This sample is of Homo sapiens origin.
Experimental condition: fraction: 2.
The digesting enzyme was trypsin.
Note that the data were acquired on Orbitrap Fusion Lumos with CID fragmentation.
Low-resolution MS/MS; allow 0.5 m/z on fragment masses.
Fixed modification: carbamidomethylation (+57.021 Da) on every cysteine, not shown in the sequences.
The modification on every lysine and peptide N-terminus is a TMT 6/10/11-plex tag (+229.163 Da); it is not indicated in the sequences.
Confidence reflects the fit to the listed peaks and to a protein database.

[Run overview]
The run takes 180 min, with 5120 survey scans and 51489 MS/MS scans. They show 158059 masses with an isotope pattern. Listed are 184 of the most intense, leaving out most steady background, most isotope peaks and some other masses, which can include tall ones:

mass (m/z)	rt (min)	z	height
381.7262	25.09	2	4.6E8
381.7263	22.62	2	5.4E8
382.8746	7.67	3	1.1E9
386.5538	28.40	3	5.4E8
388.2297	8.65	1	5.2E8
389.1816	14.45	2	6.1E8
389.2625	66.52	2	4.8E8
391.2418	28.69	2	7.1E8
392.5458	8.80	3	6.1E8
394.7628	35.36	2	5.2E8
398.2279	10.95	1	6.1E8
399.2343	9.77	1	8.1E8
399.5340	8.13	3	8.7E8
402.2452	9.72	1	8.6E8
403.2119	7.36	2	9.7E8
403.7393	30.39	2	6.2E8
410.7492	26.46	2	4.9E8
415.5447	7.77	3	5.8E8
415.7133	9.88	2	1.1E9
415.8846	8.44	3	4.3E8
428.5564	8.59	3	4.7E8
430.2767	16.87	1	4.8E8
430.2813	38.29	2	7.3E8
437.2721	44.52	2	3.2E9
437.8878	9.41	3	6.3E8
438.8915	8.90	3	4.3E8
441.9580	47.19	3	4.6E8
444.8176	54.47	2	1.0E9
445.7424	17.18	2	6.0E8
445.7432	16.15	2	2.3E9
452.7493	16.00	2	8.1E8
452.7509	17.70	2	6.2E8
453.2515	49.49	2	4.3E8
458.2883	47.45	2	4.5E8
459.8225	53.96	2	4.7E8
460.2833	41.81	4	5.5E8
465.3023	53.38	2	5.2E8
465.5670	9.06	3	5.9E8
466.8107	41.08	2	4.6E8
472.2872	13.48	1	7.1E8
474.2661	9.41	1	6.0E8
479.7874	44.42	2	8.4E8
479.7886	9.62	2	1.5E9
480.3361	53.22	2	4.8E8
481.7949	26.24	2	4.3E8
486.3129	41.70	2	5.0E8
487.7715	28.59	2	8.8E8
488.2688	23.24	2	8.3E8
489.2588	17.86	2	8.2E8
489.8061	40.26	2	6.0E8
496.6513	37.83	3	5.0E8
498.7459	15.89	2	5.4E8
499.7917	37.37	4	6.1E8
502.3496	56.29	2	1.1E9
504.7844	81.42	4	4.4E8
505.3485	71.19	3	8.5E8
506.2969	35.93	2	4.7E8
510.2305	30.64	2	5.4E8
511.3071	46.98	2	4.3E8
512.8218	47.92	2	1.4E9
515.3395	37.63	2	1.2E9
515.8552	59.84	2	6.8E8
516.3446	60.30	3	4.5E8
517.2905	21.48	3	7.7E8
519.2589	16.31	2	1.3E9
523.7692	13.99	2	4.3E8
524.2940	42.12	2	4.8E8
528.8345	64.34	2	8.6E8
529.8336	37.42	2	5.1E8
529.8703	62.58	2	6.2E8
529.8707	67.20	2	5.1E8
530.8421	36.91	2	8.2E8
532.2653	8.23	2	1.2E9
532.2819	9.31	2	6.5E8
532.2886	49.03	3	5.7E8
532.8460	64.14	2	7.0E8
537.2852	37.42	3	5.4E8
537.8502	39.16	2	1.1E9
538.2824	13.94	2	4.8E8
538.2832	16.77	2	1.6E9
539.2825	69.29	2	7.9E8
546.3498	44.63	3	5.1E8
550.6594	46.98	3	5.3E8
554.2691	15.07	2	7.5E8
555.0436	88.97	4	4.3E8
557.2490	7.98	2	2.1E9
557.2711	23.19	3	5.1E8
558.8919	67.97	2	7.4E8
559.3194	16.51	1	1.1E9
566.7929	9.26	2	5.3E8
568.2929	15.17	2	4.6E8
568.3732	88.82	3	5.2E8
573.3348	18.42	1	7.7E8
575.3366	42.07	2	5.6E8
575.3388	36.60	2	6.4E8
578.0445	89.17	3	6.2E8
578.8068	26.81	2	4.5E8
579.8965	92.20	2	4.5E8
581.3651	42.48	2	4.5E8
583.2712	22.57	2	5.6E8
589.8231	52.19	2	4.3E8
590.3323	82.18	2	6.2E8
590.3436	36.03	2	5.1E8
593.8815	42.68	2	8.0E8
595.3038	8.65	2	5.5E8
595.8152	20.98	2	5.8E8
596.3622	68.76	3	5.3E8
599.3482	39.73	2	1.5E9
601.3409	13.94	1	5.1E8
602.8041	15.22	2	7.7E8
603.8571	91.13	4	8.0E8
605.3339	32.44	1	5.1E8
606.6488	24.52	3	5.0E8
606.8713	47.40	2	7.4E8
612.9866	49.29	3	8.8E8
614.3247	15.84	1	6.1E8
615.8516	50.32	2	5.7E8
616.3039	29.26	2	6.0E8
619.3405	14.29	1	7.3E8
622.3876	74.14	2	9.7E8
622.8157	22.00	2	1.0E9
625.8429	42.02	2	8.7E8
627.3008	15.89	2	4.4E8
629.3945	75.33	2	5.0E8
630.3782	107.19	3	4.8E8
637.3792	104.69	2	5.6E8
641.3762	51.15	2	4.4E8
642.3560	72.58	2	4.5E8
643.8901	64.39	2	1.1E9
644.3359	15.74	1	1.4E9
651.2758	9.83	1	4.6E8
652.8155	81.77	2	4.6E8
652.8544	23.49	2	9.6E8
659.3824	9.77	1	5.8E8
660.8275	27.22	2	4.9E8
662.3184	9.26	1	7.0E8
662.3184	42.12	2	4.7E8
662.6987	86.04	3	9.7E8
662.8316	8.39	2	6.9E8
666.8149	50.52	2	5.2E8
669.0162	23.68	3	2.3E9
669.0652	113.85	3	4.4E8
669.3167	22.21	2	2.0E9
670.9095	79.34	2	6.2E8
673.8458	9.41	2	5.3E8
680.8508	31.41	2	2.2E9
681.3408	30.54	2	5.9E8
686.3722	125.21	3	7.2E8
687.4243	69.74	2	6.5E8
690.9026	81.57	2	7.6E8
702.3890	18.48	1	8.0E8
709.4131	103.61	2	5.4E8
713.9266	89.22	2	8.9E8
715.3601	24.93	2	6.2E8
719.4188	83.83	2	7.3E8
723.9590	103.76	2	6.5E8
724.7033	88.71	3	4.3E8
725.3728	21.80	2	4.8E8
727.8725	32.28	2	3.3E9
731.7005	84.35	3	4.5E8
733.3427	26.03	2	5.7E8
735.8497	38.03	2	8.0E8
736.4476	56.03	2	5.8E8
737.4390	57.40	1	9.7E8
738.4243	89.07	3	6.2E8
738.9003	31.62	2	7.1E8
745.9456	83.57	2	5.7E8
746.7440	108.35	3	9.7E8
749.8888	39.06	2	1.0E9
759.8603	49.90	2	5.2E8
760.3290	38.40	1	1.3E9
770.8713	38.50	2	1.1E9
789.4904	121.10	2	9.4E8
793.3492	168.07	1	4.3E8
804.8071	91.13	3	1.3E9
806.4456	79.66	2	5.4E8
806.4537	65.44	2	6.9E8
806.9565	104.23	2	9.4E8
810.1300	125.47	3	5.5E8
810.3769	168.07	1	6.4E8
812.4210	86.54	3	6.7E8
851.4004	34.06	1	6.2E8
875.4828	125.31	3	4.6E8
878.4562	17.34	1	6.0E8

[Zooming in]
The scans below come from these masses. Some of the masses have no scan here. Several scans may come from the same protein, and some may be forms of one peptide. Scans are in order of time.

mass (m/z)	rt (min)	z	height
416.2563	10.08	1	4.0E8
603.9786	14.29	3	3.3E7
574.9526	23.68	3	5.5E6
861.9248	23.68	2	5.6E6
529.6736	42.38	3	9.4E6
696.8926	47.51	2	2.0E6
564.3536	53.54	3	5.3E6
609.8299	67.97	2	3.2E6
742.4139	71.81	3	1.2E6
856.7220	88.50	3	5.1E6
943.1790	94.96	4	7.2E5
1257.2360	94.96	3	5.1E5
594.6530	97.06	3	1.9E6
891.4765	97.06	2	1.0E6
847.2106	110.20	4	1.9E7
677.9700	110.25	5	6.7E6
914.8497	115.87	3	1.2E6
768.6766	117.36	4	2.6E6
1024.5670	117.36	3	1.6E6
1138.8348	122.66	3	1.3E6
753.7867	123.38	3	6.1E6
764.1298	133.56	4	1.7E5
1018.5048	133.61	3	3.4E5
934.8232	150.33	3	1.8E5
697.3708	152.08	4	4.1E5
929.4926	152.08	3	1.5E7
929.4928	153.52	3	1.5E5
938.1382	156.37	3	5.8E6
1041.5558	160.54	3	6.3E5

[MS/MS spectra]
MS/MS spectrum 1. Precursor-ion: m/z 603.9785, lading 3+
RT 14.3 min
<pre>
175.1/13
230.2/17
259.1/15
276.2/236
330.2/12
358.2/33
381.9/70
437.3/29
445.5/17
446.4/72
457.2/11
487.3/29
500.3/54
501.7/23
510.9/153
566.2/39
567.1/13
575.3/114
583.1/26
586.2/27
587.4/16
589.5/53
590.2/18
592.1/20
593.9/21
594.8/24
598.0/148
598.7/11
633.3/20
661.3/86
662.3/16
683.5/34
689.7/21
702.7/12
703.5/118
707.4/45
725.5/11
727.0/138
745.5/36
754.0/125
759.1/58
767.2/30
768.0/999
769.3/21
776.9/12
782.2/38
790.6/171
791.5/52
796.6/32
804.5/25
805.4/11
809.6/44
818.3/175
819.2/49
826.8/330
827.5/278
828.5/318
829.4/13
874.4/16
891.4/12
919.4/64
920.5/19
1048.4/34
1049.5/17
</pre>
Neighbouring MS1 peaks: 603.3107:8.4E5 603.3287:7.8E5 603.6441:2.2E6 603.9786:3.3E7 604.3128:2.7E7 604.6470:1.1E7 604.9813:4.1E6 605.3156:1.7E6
Peak annotations: 768.0 b9++, 276.2 y2+, 818.3 b10++, 790.6 b5+, 510.9 y6++, 598.0 precursor-H2O+++, 727.0 y10++, 703.5 b8++, 575.3 y7++, 661.3 b4+, 446.4 y5++, 381.9 y4++, 919.4 b6+, 791.5 b5+ iso1, 745.5 y4-NH3+, 1048.4 b7+, 683.5 y9++, 358.2 b1+, 437.3 y5-H2O++, 920.5 b6+ iso1, 1049.5 b7+ iso1, 662.3 b4+ iso1
Ranked matches:
1. QSSEEEEKETR, probability 0.99

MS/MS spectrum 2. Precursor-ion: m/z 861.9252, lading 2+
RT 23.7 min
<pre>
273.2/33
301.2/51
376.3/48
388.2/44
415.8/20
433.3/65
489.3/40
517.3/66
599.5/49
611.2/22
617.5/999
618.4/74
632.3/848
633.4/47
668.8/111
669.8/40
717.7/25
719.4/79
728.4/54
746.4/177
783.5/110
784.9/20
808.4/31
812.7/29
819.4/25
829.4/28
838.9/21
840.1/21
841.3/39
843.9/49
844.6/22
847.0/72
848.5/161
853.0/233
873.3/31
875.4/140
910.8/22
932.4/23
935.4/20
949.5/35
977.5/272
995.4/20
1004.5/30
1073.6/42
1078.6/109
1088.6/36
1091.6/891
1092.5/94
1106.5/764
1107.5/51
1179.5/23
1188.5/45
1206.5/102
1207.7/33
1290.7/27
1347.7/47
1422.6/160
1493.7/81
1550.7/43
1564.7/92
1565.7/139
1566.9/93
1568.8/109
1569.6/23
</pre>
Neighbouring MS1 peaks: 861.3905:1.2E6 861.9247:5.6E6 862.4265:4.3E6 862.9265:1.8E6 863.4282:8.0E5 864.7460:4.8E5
Peak annotations: 617.5 y4+, 1091.6 y8+, 632.3 b4+, 1106.5 b8+, 977.5 b7+, 853.0 precursor-H2O++, 746.4 y5+, 848.5 b6+, 1422.6 y11+, 875.4 y6+, 1206.5 y9+, 1092.5 y8+ iso1, 719.4 b5+, 618.4 y4+ iso1, 517.3 b3+, 433.3 y2+, 728.4 y5-H2O+, 301.2 b1+, 1107.5 b8+ iso1, 376.3 y1+, 1347.7 b11+, 633.4 b4+ iso1, 1188.5 y9-H2O+, 388.2 b2+, 1073.6 y8-H2O+, 489.3 a3+, 1088.6 b8-H2O+, 949.5 a7+, 1207.7 y9+ iso1, 273.2 a1+, 1004.5 y7+, 1290.7 b10+
Ranked matches:
1. ASEDSEEEPSGK, probability 0.99

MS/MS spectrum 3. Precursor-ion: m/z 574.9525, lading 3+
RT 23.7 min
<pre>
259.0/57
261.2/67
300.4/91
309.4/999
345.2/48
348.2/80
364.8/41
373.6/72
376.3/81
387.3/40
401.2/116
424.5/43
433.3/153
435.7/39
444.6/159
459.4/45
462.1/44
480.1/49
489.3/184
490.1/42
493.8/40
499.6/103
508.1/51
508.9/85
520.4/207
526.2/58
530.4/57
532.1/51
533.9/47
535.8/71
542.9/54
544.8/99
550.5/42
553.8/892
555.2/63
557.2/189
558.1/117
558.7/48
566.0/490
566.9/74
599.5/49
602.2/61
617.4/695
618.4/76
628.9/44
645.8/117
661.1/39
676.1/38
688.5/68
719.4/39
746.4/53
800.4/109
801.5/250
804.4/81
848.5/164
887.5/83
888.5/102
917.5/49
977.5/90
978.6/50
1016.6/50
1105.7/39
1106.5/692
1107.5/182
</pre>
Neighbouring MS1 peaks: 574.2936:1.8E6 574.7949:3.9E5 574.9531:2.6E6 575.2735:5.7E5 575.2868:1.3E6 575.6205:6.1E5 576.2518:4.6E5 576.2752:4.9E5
The same neutral mass as scan 2, at another charge and at about the same time. The peaks in common include scan 2's b5+, b6+, b7+, b8+, y1+, y2+, y4+ and y5+.
Peak annotations: 309.4 y4++, 553.8 b8++, 617.4 y4+, 1106.5 b8+, 520.4 y3+, 489.3 a3+ or b7++, 1107.5 b8+ iso1, 848.5 b6+, 433.3 y2+, 645.8 b10++, 544.8 b8-H2O++, 977.5 b7+, 376.3 y1+, 618.4 y4+ iso1, 746.4 y5+, 978.6 b7+ iso1, 599.5 y4-H2O+, 719.4 b5+
Ranked matches:
1. ASEDSEEEPSGK, probability 0.99

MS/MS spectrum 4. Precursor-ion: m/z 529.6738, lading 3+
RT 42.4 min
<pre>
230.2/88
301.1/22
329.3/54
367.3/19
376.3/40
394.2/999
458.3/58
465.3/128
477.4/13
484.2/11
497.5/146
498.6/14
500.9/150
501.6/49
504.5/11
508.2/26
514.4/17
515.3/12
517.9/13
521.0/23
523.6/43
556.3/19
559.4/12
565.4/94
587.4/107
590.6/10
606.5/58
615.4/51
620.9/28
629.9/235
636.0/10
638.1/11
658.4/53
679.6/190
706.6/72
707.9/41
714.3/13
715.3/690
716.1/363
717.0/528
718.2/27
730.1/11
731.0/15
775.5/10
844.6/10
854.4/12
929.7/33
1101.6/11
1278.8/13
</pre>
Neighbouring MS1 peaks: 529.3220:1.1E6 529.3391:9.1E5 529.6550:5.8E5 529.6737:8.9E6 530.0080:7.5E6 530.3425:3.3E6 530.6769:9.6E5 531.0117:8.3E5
Peak annotations: 629.9 y7++, 500.9 y5++, 465.3 y4++, 587.4 b3+, 565.4 y6++, 458.3 b2+, 606.5 b7++, 329.3 b1+, 658.4 b4+, 376.3 y1+, 929.7 y4+, 620.9 y7-H2O++, 301.1 a1+
Ranked matches:
1. VEEAPVKK, probability 0.99

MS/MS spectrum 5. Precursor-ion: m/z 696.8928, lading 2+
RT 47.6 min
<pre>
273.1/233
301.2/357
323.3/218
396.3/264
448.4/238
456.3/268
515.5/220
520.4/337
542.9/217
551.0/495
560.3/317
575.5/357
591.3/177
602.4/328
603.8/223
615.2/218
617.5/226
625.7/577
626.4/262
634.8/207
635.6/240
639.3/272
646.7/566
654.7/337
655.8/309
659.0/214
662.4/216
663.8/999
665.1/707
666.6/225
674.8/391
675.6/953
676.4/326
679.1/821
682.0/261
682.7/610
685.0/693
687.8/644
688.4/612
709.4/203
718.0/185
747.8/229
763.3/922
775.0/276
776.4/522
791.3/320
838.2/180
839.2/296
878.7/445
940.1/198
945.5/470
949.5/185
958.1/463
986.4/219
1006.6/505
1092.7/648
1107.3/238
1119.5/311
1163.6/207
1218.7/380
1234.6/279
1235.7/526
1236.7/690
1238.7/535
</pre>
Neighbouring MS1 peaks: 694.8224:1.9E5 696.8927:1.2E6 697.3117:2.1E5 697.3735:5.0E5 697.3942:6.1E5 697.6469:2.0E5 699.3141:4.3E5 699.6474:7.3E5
Peak annotations: 1092.7 y9+, 687.8 precursor-H2O++, 1006.6 b7+, 945.5 y8+, 1218.7 b9+, 301.2 b1+, 602.4 y5+, 791.3 b5+, 1119.5 b8+, 448.4 b2+, 273.1 a1+, 515.5 y4+
Ranked matches:
1. AFSQQSQLVR, probability 0.99

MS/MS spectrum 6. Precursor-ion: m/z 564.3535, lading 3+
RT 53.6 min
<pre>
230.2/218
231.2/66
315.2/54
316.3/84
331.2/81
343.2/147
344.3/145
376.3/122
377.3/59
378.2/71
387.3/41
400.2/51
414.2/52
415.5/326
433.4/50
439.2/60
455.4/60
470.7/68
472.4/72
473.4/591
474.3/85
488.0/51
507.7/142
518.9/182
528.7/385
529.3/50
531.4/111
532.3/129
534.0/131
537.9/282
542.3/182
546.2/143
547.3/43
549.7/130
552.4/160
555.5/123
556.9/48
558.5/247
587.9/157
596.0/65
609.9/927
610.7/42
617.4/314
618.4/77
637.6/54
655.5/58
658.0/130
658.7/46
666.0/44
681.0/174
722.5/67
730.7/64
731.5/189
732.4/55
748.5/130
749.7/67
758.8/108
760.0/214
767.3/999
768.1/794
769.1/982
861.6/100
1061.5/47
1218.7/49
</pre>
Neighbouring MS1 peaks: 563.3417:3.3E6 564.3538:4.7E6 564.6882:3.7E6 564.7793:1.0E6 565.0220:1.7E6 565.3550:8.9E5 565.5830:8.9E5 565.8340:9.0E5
Peak annotations: 609.9 b7++, 473.4 y2+, 558.5 precursor-H2O+++, 681.0 y8++, 587.9 y6++, 507.7 y5++, 748.5 b5+, 376.3 y1+, 861.6 b6+, 474.3 y2+ iso1, 331.2 b1+, 472.4 y4++, 455.4 y2-H2O+, 637.6 y7++, 400.2 b2-H2O+, 1218.7 b7+, 658.7 b8++
Ranked matches:
1. TSVCALKPK, probability 0.99

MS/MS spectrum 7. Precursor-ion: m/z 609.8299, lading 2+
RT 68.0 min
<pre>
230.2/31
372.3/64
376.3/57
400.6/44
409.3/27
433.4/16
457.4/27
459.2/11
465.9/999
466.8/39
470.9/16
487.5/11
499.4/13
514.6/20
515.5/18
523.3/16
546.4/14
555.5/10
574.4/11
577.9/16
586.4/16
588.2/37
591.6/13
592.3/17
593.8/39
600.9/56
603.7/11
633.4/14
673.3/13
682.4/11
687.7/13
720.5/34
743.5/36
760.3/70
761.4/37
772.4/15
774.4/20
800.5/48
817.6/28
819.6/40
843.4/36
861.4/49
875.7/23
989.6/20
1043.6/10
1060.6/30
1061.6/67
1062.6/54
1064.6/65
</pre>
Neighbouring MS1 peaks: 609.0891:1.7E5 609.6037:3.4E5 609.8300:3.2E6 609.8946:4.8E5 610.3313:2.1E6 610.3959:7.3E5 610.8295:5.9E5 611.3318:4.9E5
Peak annotations: no ion series assigned
Ranked matches: unknown

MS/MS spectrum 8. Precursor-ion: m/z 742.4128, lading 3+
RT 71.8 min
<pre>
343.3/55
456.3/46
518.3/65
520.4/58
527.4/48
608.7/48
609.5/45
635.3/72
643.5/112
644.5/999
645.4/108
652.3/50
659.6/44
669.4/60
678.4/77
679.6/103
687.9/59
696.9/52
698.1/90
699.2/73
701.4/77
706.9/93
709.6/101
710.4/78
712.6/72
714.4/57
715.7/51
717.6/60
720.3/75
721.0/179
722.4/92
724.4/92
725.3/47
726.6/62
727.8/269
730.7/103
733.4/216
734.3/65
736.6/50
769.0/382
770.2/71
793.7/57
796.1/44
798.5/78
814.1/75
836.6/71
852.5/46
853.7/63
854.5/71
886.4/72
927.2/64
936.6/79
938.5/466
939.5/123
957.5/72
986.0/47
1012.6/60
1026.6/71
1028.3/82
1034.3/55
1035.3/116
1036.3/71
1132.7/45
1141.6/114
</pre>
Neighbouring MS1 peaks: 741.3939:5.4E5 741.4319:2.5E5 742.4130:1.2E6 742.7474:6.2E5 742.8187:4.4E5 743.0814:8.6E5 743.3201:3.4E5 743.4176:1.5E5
Peak annotations: no ion series assigned
Ranked matches: no confident match

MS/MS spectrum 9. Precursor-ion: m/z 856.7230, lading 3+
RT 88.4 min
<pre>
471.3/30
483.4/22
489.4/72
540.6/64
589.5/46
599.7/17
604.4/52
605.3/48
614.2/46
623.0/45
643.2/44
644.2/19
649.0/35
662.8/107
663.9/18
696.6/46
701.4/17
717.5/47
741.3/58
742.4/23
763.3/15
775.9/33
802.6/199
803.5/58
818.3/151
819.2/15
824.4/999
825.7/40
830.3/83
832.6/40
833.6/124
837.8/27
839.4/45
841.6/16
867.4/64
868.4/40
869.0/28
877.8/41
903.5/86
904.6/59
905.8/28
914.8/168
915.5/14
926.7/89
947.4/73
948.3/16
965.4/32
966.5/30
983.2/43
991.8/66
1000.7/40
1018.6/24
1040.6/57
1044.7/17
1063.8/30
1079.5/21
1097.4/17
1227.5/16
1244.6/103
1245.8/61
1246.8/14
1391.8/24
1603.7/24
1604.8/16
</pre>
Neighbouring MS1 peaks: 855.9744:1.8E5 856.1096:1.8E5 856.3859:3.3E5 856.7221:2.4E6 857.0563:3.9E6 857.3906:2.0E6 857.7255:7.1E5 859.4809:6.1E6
Peak annotations: no ion series assigned
Ranked matches: no reliable match

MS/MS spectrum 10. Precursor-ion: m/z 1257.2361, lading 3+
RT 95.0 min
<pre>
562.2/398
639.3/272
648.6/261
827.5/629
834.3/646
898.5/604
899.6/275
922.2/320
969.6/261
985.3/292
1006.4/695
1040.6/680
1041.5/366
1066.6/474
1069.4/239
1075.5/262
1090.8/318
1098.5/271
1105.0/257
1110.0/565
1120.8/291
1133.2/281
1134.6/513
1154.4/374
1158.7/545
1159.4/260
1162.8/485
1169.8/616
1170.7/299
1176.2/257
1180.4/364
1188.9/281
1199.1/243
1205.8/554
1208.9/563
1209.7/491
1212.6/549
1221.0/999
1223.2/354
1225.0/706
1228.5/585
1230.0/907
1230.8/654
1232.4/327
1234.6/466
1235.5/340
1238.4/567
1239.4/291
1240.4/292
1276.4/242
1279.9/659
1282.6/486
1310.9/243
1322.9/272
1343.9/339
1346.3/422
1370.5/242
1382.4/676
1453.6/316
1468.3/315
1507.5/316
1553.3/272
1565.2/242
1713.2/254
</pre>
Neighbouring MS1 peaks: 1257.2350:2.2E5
Peak annotations: 1006.4 b8+, 1040.6 y8+, 1382.4 y23++, 834.3 b6+, 827.5 y5+, 1169.8 y9+, 898.5 y6+, 1238.4 y20++, 1158.7 y19++, 1041.5 y8+ iso1, 1180.4 b10+, 1453.6 b12+, 1468.3 y25++, 1170.7 y9+ iso1, 899.6 y6+ iso1, 1075.5 b9-H2O+, 969.6 y7+, 1713.2 y30++
Ranked matches:
1. DGSTEDTASSLCGEEDTEDEELEAAASHLNK as its M+1 isotope, probability 0.90

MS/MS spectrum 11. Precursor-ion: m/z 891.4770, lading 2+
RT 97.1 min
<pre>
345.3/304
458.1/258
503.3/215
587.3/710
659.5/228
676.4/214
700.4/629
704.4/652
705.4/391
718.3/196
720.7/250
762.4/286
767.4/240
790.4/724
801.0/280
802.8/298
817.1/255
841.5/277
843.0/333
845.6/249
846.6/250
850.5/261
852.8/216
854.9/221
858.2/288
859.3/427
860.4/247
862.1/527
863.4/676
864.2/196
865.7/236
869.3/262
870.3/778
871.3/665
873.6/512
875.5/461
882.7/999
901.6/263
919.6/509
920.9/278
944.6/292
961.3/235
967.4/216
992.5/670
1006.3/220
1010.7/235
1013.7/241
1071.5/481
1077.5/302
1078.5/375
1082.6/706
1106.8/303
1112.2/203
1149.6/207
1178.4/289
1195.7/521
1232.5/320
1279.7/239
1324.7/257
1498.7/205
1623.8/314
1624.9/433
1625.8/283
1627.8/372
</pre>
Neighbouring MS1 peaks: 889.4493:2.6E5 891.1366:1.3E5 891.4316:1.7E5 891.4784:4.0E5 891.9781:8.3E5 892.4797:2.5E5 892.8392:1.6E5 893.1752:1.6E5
Peak annotations: 882.7 precursor-H2O++, 790.4 y4+, 587.3 b3+, 1082.6 y6+, 863.4 b5+, 992.5 b6+, 700.4 b4+, 1195.7 y7+, 919.6 y5+, 345.3 b1+, 1324.7 y8+, 676.4 y3+, 864.2 b5+ iso1
Ranked matches:
1. DLELYENWNK, probability 0.99

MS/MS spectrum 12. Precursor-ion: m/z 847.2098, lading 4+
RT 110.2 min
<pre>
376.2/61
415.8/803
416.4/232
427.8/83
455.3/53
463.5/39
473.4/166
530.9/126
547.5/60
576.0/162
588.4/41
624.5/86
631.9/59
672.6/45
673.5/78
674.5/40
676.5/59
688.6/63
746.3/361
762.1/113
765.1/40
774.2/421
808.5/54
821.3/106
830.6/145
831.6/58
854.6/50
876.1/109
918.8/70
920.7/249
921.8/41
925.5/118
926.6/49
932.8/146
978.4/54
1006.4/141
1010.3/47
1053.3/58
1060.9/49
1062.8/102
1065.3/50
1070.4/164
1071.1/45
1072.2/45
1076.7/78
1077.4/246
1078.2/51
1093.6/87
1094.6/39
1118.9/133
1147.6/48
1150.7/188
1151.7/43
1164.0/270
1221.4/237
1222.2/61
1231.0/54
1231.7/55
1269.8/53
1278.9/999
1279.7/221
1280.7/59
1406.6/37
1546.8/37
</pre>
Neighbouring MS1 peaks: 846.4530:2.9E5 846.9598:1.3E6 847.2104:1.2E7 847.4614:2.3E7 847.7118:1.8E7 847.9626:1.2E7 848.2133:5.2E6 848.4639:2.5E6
Peak annotations: 1278.9 b22++, 415.8 y3++, 774.2 b13++, 746.3 y16+++, 1164.0 b20++, 920.7 y12++, 1221.4 b21++, 1150.7 b9+, 473.4 y4++, 1070.4 y15++, 576.0 b9++, 932.8 b16++, 830.6 y3+, 1006.4 b17++, 1118.9 y16++, 530.9 y5++, 925.5 b6+, 762.1 y9++, 876.1 b15++, 821.3 y19+++, 1062.8 b18++, 1093.6 b8+, 624.5 b10++, 427.8 b5++, 1076.7 b8-NH3+, 688.6 y8++, 376.2 y1+, 547.5 b8++, 631.9 y7++, 831.6 y3+ iso1, 978.4 y13++, 1269.8 b22-H2O++, 854.6 b5+, 926.6 b6+ iso1, 1151.7 b9+ iso1, 588.4 y6++, 1094.6 b8+ iso1, 1546.8 b13+
Ranked matches:
1. ERIPEAPAGPPSDFGLFLSDDDPKK, probability 0.99

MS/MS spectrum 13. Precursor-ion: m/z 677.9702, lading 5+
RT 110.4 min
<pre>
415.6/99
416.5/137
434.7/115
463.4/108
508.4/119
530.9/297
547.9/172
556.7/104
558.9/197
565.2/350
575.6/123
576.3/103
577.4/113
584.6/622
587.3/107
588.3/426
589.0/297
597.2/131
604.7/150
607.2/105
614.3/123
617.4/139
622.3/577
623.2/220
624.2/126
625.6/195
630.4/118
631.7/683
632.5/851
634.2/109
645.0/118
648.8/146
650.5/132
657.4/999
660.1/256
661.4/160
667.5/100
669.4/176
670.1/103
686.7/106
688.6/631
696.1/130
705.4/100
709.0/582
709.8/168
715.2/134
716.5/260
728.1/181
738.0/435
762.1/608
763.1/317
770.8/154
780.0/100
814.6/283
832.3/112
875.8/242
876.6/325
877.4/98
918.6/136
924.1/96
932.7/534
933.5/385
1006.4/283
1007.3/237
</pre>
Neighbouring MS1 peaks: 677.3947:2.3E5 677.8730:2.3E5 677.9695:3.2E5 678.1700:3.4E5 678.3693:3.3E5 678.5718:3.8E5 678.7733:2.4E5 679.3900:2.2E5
The same neutral mass as scan 12, at another charge and at about the same time. Recurring here: scan 12's b16++, y6++, y8++ and y9++.
Peak annotations: 688.6 y8++, 762.1 y9++, 932.7 b16++, 588.3 y6++, 716.5 b12++ or y2-NH3+, 463.4 b6++
Ranked matches:
1. ERIPEAPAGPPSDFGLFLSDDDPKK, probability 0.99

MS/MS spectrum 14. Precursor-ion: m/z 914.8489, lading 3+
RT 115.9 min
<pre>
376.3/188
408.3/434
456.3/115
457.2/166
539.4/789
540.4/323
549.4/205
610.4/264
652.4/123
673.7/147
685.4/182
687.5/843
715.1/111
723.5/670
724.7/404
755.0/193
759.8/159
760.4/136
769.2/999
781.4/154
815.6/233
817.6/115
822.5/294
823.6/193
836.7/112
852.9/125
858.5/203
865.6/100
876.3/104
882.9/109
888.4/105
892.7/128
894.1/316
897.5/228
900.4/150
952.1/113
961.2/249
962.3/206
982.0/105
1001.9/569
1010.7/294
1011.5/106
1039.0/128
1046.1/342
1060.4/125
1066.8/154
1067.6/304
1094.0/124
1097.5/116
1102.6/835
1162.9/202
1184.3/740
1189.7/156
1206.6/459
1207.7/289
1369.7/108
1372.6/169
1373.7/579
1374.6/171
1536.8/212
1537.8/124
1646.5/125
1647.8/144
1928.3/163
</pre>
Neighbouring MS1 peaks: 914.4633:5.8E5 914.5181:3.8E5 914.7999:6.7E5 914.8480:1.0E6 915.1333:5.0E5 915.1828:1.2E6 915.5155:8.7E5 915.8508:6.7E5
Peak annotations: 769.2 b9++, 687.5 b8++, 1102.6 b16++, 539.4 y2+, 1184.3 b17++, 723.5 y4+, 1373.7 b8+, 1206.6 y9+, 408.3 b3++, 540.4 y2+ iso1, 1067.6 b15++, 1010.7 b14++, 822.5 y5+, 1207.7 y9+ iso1, 610.4 y3+, 961.2 b13++, 815.6 b3+, 1536.8 b9+, 549.4 b6++, 376.3 y1+, 685.4 y10++, 1374.6 b8+ iso1, 760.4 b9-NH3++ or b9-H2O++, 852.9 b11++, 1537.8 b9+ iso1, 1094.0 b16-NH3++ or b16-H2O++, 1097.5 b6+, 817.6 b10++, 952.1 b13-H2O++, 1369.7 y10+
Ranked matches:
1. LKDPANFQ[Deamidated]YPAESVLAYK, probability 0.80
2. LKDPAN[Deamidated]FQYPAESVLAYK, probability 0.15
The peaks do not settle the modification site.

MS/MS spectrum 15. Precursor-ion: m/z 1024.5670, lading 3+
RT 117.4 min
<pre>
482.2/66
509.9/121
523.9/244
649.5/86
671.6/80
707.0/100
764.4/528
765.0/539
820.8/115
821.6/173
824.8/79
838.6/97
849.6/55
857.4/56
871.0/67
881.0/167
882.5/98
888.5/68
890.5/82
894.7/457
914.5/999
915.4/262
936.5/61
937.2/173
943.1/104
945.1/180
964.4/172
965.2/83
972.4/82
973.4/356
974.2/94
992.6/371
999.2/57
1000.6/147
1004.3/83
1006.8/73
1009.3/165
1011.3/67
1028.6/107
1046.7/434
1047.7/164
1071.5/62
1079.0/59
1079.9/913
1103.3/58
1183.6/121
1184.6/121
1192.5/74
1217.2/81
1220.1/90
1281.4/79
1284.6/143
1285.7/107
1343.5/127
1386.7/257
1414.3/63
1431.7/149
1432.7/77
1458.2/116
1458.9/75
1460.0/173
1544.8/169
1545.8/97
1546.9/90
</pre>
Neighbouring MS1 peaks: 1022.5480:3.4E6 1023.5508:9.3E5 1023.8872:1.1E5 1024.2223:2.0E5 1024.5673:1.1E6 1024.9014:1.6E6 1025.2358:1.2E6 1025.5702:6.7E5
Peak annotations: 914.5 y8+, 1079.9 b17++, 764.4 b11++, 894.7 b13++, 1046.7 b6+, 973.4 b15++, 915.4 y8+ iso1, 1386.7 y24++, 523.9 b6++, 945.1 b14++, 1544.8 y14+, 1047.7 b6+ iso1, 1431.7 y13+, 1284.6 y12+, 1183.6 y11+, 1285.7 y12+ iso1, 1028.6 b6-H2O+, 707.0 b10++, 1545.8 y14+ iso1, 671.6 b9++, 1432.7 y13+ iso1, 1192.5 y20++
Ranked matches:
1. ASTSLKPPTADLFTGVLPNGYNPPR, probability 0.99

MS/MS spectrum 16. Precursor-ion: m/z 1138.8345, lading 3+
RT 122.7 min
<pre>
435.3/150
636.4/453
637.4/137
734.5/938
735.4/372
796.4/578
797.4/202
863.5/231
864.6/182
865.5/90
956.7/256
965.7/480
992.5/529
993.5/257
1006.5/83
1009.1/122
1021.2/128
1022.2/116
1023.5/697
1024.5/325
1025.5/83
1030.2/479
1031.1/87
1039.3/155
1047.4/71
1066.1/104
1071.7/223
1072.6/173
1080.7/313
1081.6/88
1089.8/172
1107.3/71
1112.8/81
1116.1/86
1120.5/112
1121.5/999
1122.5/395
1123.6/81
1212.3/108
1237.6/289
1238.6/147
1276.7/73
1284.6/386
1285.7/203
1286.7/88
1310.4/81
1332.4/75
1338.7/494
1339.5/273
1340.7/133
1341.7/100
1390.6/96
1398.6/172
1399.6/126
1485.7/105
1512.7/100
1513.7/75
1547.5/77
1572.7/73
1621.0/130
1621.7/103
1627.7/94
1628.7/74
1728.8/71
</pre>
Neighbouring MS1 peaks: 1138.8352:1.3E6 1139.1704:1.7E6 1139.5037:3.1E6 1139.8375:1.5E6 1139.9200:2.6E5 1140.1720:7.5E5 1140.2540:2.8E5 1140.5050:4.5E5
Peak annotations: 1121.5 b7+, 734.5 y6+, 1023.5 y8+, 796.4 b4+, 992.5 b6+, 1338.7 y11+, 965.7 b14++, 1030.2 b15-H2O++, 636.4 b3+, 1122.5 b7+ iso1, 1284.6 b8+, 735.4 y6+ iso1, 1024.5 y8+ iso1, 1080.7 b16-H2O++, 1237.6 y10+, 1339.5 y11+ iso1, 993.5 b6+ iso1, 956.7 b14-H2O++, 863.5 y7+, 1285.7 b8+ iso1, 797.4 b4+ iso1, 1089.8 b16++, 1398.6 b9+, 1039.3 b15++, 435.3 y3+, 1238.6 y10+ iso1, 637.4 y5+, 1621.0 b25++, 1399.6 b9+ iso1, 1009.1 y17++, 1120.5 y9-H2O+, 1212.3 y20++, 1485.7 y12+, 1066.1 y18++, 1512.7 b10+, 1390.6 y23++, 1627.7 b11+, 1006.5 y8-NH3+, 1310.4 y22++, 1547.5 b24++, 1628.7 b11+ iso1, 1572.7 y13+, 1276.7 b19++, 1728.8 b12+
Ranked matches:
1. CFVCPVEYNNDTNSFTVDCEPSDLFR, probability 0.99

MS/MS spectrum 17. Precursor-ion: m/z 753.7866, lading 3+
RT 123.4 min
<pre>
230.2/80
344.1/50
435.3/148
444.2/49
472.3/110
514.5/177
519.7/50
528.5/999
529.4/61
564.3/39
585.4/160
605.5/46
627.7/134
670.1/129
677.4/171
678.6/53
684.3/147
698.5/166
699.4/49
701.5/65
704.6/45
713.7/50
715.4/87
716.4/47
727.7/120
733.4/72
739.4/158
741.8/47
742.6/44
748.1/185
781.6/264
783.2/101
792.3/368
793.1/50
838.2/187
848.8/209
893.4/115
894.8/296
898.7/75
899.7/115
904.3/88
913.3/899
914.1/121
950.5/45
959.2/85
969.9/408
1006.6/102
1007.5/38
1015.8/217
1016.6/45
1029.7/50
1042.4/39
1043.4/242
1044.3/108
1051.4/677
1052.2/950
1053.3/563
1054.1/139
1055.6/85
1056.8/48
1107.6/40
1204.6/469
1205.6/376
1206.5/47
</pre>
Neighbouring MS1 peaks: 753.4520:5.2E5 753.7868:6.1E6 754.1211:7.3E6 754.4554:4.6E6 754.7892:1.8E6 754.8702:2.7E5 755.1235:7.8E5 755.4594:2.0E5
Peak annotations: 528.5 b5++, 913.3 b12++, 1204.6 y10+, 969.9 b13++, 1205.6 y10+ iso1, 792.3 b10++, 894.8 y13++, 781.6 y11++, 1043.4 b14++, 848.8 b11++, 838.2 y12++, 748.1 precursor-H2O+++, 677.4 y5+, 698.5 b4+, 585.4 b3+, 435.3 y3+, 684.3 b8++, 627.7 b7++, 727.7 b9++, 893.4 y7+, 472.3 b2+, 1006.6 y8+, 783.2 b10-H2O++, 904.3 b12-H2O++, 1055.6 b5+, 678.6 y5+ iso1, 344.1 b1+, 444.2 a2+, 699.4 b4+ iso1, 1056.8 b5+ iso1, 1107.6 y9+, 564.3 y4+, 1007.5 y8+ iso1
Ranked matches:
1. NQLLKPTLSEIELFR, probability 0.99

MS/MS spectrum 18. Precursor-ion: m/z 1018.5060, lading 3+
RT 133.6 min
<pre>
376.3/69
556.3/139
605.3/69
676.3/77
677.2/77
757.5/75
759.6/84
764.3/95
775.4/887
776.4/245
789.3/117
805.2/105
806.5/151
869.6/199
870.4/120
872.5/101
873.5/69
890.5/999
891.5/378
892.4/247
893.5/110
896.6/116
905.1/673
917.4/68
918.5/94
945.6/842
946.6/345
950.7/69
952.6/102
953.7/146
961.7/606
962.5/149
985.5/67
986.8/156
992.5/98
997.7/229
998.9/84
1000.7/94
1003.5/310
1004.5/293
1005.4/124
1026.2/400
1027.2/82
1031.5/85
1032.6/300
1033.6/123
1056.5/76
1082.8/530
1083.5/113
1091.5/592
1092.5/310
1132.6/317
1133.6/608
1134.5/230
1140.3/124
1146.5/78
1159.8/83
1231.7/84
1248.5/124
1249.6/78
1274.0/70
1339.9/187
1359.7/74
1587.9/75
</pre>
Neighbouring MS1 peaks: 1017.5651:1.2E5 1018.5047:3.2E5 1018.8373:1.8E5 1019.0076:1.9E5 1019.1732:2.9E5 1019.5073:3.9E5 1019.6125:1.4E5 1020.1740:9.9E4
Peak annotations: 890.5 y6+, 775.4 y5+, 905.1 b14++, 1133.6 b8+, 961.7 b15++, 1082.8 b17++, 1026.2 b16++, 891.5 y6+ iso1, 1132.6 y8+, 1003.5 y7+, 776.4 y5+ iso1, 1134.5 b8+ iso1, 869.6 b13++, 1339.9 b22++, 1140.3 b18++, 1248.5 b9+, 805.2 b12++, 952.6 b15-H2O++ or y15-NH3++, 872.5 y6-H2O+, 992.5 a7+, 764.3 b4+, 1249.6 b9+ iso1, 757.5 y5-H2O+, 376.3 y1+, 985.5 y7-H2O+
Ranked matches:
1. M[Oxidation]SNWQGAIDSCLEALELDPSNTK, probability 0.90

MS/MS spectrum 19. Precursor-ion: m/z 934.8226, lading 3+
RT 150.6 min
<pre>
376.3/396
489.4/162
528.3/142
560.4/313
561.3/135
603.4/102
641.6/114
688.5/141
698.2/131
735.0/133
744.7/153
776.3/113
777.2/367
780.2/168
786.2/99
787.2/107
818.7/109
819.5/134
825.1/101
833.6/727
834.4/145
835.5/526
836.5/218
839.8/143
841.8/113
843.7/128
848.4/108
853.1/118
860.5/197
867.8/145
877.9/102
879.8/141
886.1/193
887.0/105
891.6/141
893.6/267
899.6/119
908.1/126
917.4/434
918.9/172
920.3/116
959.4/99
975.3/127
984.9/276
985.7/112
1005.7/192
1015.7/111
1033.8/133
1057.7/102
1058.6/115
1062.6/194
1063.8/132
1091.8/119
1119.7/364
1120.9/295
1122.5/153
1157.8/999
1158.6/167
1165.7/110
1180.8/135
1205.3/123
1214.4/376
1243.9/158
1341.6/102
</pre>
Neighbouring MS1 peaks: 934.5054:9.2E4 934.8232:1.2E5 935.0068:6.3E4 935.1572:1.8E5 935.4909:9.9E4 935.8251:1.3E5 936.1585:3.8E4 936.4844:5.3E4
Peak annotations: 1157.8 b21++, 833.6 b14-H2O++, 835.5 y5+, 376.3 y1+, 1214.4 b22++, 777.2 b13-H2O++, 1119.7 y9+, 560.4 y3+, 893.6 y15++, 836.5 y5+ iso1, 1062.6 y8+, 1005.7 y7+, 489.4 y2+, 1122.5 b20++, 688.5 y4+, 561.3 y3+ iso1, 1063.8 y8+ iso1, 1205.3 b22-H2O++, 899.6 b16++, 786.2 b13++
Ranked matches:
1. IVDDCGGAFTM[Oxidation]GTIGGGIFQAIK, probability 0.99

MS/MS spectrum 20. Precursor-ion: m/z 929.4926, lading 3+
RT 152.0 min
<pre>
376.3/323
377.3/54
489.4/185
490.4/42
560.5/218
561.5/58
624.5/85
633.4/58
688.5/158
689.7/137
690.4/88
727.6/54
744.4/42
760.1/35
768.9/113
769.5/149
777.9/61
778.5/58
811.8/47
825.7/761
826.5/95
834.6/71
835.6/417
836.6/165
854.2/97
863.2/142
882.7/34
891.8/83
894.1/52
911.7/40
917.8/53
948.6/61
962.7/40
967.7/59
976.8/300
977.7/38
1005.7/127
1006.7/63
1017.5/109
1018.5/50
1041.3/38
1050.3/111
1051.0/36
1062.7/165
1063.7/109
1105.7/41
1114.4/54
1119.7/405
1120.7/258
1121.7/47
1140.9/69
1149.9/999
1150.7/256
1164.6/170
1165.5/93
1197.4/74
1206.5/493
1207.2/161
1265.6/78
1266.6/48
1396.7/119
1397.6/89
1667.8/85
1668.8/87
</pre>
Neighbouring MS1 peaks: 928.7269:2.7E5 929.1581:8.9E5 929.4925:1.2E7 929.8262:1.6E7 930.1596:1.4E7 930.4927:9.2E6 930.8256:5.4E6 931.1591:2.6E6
Against scan 19, this peptide measures about 15.99 Da lighter. The peaks in common include that scan's y1+, y2+, y3+, y4+, y5+, y7+, y8+ and y9+. Moved by the same mass, divided by the ion's charge: scan 19's b13++ to 777.9, b16++ to 891.8, b20++ to 1114.4, b21++ to 1149.9, b22++ to 1206.5.
Peak annotations: 1149.9 b21++, 825.7 b14-H2O++, 1206.5 b22++, 835.6 y5+, 1119.7 y9+, 376.3 y1+, 976.8 b18++, 1120.7 y9+ iso1, 560.5 y3+, 489.4 y2+, 1164.6 b9+, 1062.7 y8+, 836.6 y5+ iso1, 688.5 y4+, 863.2 b15++, 1005.7 y7+, 1396.7 b11+, 768.9 b13-H2O++, 1050.3 b19++, 1063.7 y8+ iso1, 1017.5 b8+, 854.2 b15-H2O++, 1165.5 b9+ iso1, 1397.6 b11+ iso1, 1668.8 b14+ iso1, 1667.8 b14+, 891.8 b16++, 1265.6 b10+, 834.6 b14++, 1006.7 y7+ iso1, 777.9 b13++, 948.6 y6+, 967.7 b18-H2O++, 561.5 y3+ iso1, 633.4 b10++, 727.6 b12++, 377.3 y1+ iso1, 1114.4 b20++, 1018.5 b8+ iso1, 1266.6 b10+ iso1, 490.4 y2+ iso1, 882.7 b16-H2O++
Ranked matches:
1. IVDDCGGAFTMGTIGGGIFQAIK, probability 0.99

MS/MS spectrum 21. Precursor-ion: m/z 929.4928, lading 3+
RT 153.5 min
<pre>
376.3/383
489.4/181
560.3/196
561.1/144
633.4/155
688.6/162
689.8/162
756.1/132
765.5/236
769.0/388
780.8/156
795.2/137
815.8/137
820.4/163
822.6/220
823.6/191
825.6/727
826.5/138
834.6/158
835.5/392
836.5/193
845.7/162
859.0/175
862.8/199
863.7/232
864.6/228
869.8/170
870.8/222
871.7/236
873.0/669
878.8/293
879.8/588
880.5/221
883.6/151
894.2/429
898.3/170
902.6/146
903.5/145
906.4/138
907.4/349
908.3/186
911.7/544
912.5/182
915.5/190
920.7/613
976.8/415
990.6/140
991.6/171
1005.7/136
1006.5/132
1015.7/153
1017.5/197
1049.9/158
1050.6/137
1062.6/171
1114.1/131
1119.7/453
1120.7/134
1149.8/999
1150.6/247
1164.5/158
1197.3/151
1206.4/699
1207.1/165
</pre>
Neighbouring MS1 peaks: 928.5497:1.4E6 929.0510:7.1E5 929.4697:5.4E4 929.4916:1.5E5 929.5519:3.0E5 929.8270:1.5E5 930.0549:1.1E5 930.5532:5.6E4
The same precursor as scan 20. Shared peaks include that scan's y1+, y2+, y3+, y4+, y5+, y7+, y8+ and y9+.
Peak annotations: 1149.8 b21++, 825.6 b14-H2O++, 1206.4 b22++, 1119.7 y9+, 976.8 b18++, 835.5 y5+, 769.0 b13-H2O++, 376.3 y1+, 1017.5 b8+, 560.3 y3+, 836.5 y5+ iso1, 489.4 y2+, 1062.6 y8+, 688.6 y4+, 834.6 b14++, 1197.3 b22-H2O++, 1005.7 y7+, 1120.7 y9+ iso1, 1114.1 b20++
Ranked matches:
1. IVDDCGGAFTMGTIGGGIFQAIK, probability 0.99

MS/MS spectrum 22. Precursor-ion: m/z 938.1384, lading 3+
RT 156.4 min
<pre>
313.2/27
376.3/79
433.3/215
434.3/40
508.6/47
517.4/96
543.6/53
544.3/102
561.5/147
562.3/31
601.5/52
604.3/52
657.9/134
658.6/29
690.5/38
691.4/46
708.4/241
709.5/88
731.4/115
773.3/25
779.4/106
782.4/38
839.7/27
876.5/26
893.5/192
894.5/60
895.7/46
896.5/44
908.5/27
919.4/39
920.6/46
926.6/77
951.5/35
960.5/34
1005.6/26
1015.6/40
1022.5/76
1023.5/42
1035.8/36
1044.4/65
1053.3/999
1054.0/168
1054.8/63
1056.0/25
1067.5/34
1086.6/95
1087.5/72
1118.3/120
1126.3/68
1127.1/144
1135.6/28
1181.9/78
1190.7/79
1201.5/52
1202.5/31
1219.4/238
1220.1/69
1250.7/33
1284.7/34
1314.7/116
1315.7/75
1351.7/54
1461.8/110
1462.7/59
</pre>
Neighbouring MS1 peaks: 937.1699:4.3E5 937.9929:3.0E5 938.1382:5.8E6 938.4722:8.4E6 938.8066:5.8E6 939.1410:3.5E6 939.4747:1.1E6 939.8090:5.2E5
Peak annotations: 1053.3 b18++, 708.4 y4+, 1219.4 b21++, 433.3 y2+, 893.5 y6+, 561.5 y3+, 657.9 b11++, 1314.7 b11+, 731.4 b12++, 1461.8 b12+, 779.4 y5+, 544.3 y3-NH3+, 517.4 b3+, 1086.6 b9+, 709.5 y4+ iso1, 376.3 y1+, 1190.7 b20++, 1022.5 y7+, 1315.7 b11+ iso1, 1087.5 b9+ iso1, 894.5 y6+ iso1, 1462.7 b12+ iso1, 1351.7 y10+, 604.3 b4+, 1201.5 b10+, 691.4 y4-NH3+, 1023.5 y7+ iso1, 434.3 y2+ iso1, 1015.6 b8+, 690.5 y4-H2O+, 951.5 b16-H2O++, 960.5 b16++, 1250.7 y9+, 562.3 y3+ iso1, 1202.5 b10+ iso1, 1135.6 y8+, 876.5 y6-NH3+, 1005.6 y7-NH3+
Ranked matches:
1. SAESPQDAADLFTDLENAFQGK, probability 0.99

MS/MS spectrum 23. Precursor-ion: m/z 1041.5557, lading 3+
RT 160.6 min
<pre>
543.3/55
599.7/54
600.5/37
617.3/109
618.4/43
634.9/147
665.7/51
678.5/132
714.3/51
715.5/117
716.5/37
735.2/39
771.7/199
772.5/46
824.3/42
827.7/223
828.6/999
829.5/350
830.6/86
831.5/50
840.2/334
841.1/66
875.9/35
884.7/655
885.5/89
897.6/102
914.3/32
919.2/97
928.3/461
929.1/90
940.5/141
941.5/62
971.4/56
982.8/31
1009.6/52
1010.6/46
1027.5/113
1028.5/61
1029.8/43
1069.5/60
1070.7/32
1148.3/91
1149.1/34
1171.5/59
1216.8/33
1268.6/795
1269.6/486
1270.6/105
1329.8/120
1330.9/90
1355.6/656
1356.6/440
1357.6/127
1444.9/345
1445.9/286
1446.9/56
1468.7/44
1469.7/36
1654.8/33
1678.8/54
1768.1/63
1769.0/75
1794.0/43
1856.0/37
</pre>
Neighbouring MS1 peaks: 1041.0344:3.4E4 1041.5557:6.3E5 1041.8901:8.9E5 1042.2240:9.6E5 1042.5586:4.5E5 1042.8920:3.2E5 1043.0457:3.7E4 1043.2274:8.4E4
Peak annotations: 828.6 b6+, 1268.6 y10+, 1355.6 y11+, 884.7 b15++, 1269.6 y10+ iso1, 928.3 b16++, 1356.6 y11+ iso1, 829.5 b6+ iso1, 1444.9 b12+, 840.2 y14++, 1445.9 b12+ iso1, 771.7 b13++, 634.9 y10++, 678.5 y11++, 1329.8 b11+, 715.5 b5+, 1027.5 y17++, 897.6 y15++ or a7+, 919.2 b16-H2O++, 1148.3 y20++, 1330.9 b11+ iso1, 1769.0 b15+ iso1, 1768.1 b15+, 1069.5 b9+, 1171.5 y9+, 971.4 y7+, 543.3 b3+, 1678.8 y14+, 1468.7 y12+, 1794.0 y15+, 824.3 y6+, 716.5 b5+ iso1, 1469.7 y12+ iso1, 1216.8 b10+, 1070.7 b9+ iso1
Ranked matches:
1. TIVTALPGSFLDPLLSPSLM[Oxidation]EDYELR, probability 0.99

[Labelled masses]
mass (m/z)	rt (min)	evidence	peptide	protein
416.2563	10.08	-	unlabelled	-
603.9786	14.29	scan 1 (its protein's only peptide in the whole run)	QSSEEEEKETR	SLC39A7 (rests on one peptide)
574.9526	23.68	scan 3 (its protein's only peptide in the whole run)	ASEDSEEEPSGK	MICALL2 (rests on one peptide)
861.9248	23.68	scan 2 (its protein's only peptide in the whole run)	ASEDSEEEPSGK	MICALL2 (rests on one peptide)
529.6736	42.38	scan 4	VEEAPVKK	BOD1L1
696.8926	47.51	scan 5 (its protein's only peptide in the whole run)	AFSQQSQLVR	ZNF7 (rests on one peptide)
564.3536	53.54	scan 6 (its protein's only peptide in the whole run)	TSVCALKPK	GNB1L (rests on one peptide)
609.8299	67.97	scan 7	unlabelled	-
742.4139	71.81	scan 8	unlabelled	-
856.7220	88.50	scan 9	unlabelled	-
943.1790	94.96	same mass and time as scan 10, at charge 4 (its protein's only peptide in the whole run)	DGSTEDTASSLCGEEDTEDEELEAAASHLNK as its M+1 isotope	BRF1 (rests on one peptide)
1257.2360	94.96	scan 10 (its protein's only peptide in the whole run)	DGSTEDTASSLCGEEDTEDEELEAAASHLNK as its M+1 isotope	BRF1 (rests on one peptide)
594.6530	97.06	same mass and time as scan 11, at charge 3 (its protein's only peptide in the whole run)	DLELYENWNK	FIGNL1 (rests on one peptide)
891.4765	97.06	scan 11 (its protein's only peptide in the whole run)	DLELYENWNK	FIGNL1 (rests on one peptide)
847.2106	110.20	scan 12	ERIPEAPAGPPSDFGLFLSDDDPKK	TLN1
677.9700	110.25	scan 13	ERIPEAPAGPPSDFGLFLSDDDPKK	TLN1
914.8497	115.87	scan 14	LKDPANFQ[Deamidated]YPAESVLAYK (site uncertain)	NQO1
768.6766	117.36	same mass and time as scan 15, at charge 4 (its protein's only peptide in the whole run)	ASTSLKPPTADLFTGVLPNGYNPPR	MAN2B1 (rests on one peptide)
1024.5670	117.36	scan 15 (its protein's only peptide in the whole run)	ASTSLKPPTADLFTGVLPNGYNPPR	MAN2B1 (rests on one peptide)
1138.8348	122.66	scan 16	CFVCPVEYNNDTNSFTVDCEPSDLFR	CDS2
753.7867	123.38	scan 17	NQLLKPTLSEIELFR	SNRNP200
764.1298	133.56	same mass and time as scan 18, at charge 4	M[Oxidation]SNWQGAIDSCLEALELDPSNTK	PPID
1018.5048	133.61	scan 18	M[Oxidation]SNWQGAIDSCLEALELDPSNTK	PPID
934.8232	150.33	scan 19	IVDDCGGAFTM[Oxidation]GTIGGGIFQAIK	TIMM17A
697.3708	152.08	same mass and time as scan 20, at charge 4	IVDDCGGAFTMGTIGGGIFQAIK	TIMM17A
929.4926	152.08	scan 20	IVDDCGGAFTMGTIGGGIFQAIK	TIMM17A
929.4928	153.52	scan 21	IVDDCGGAFTMGTIGGGIFQAIK	TIMM17A
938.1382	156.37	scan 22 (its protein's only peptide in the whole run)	SAESPQDAADLFTDLENAFQGK	TUBGCP3 (rests on one peptide)
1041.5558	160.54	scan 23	TIVTALPGSFLDPLLSPSLM[Oxidation]EDYELR	EFR3A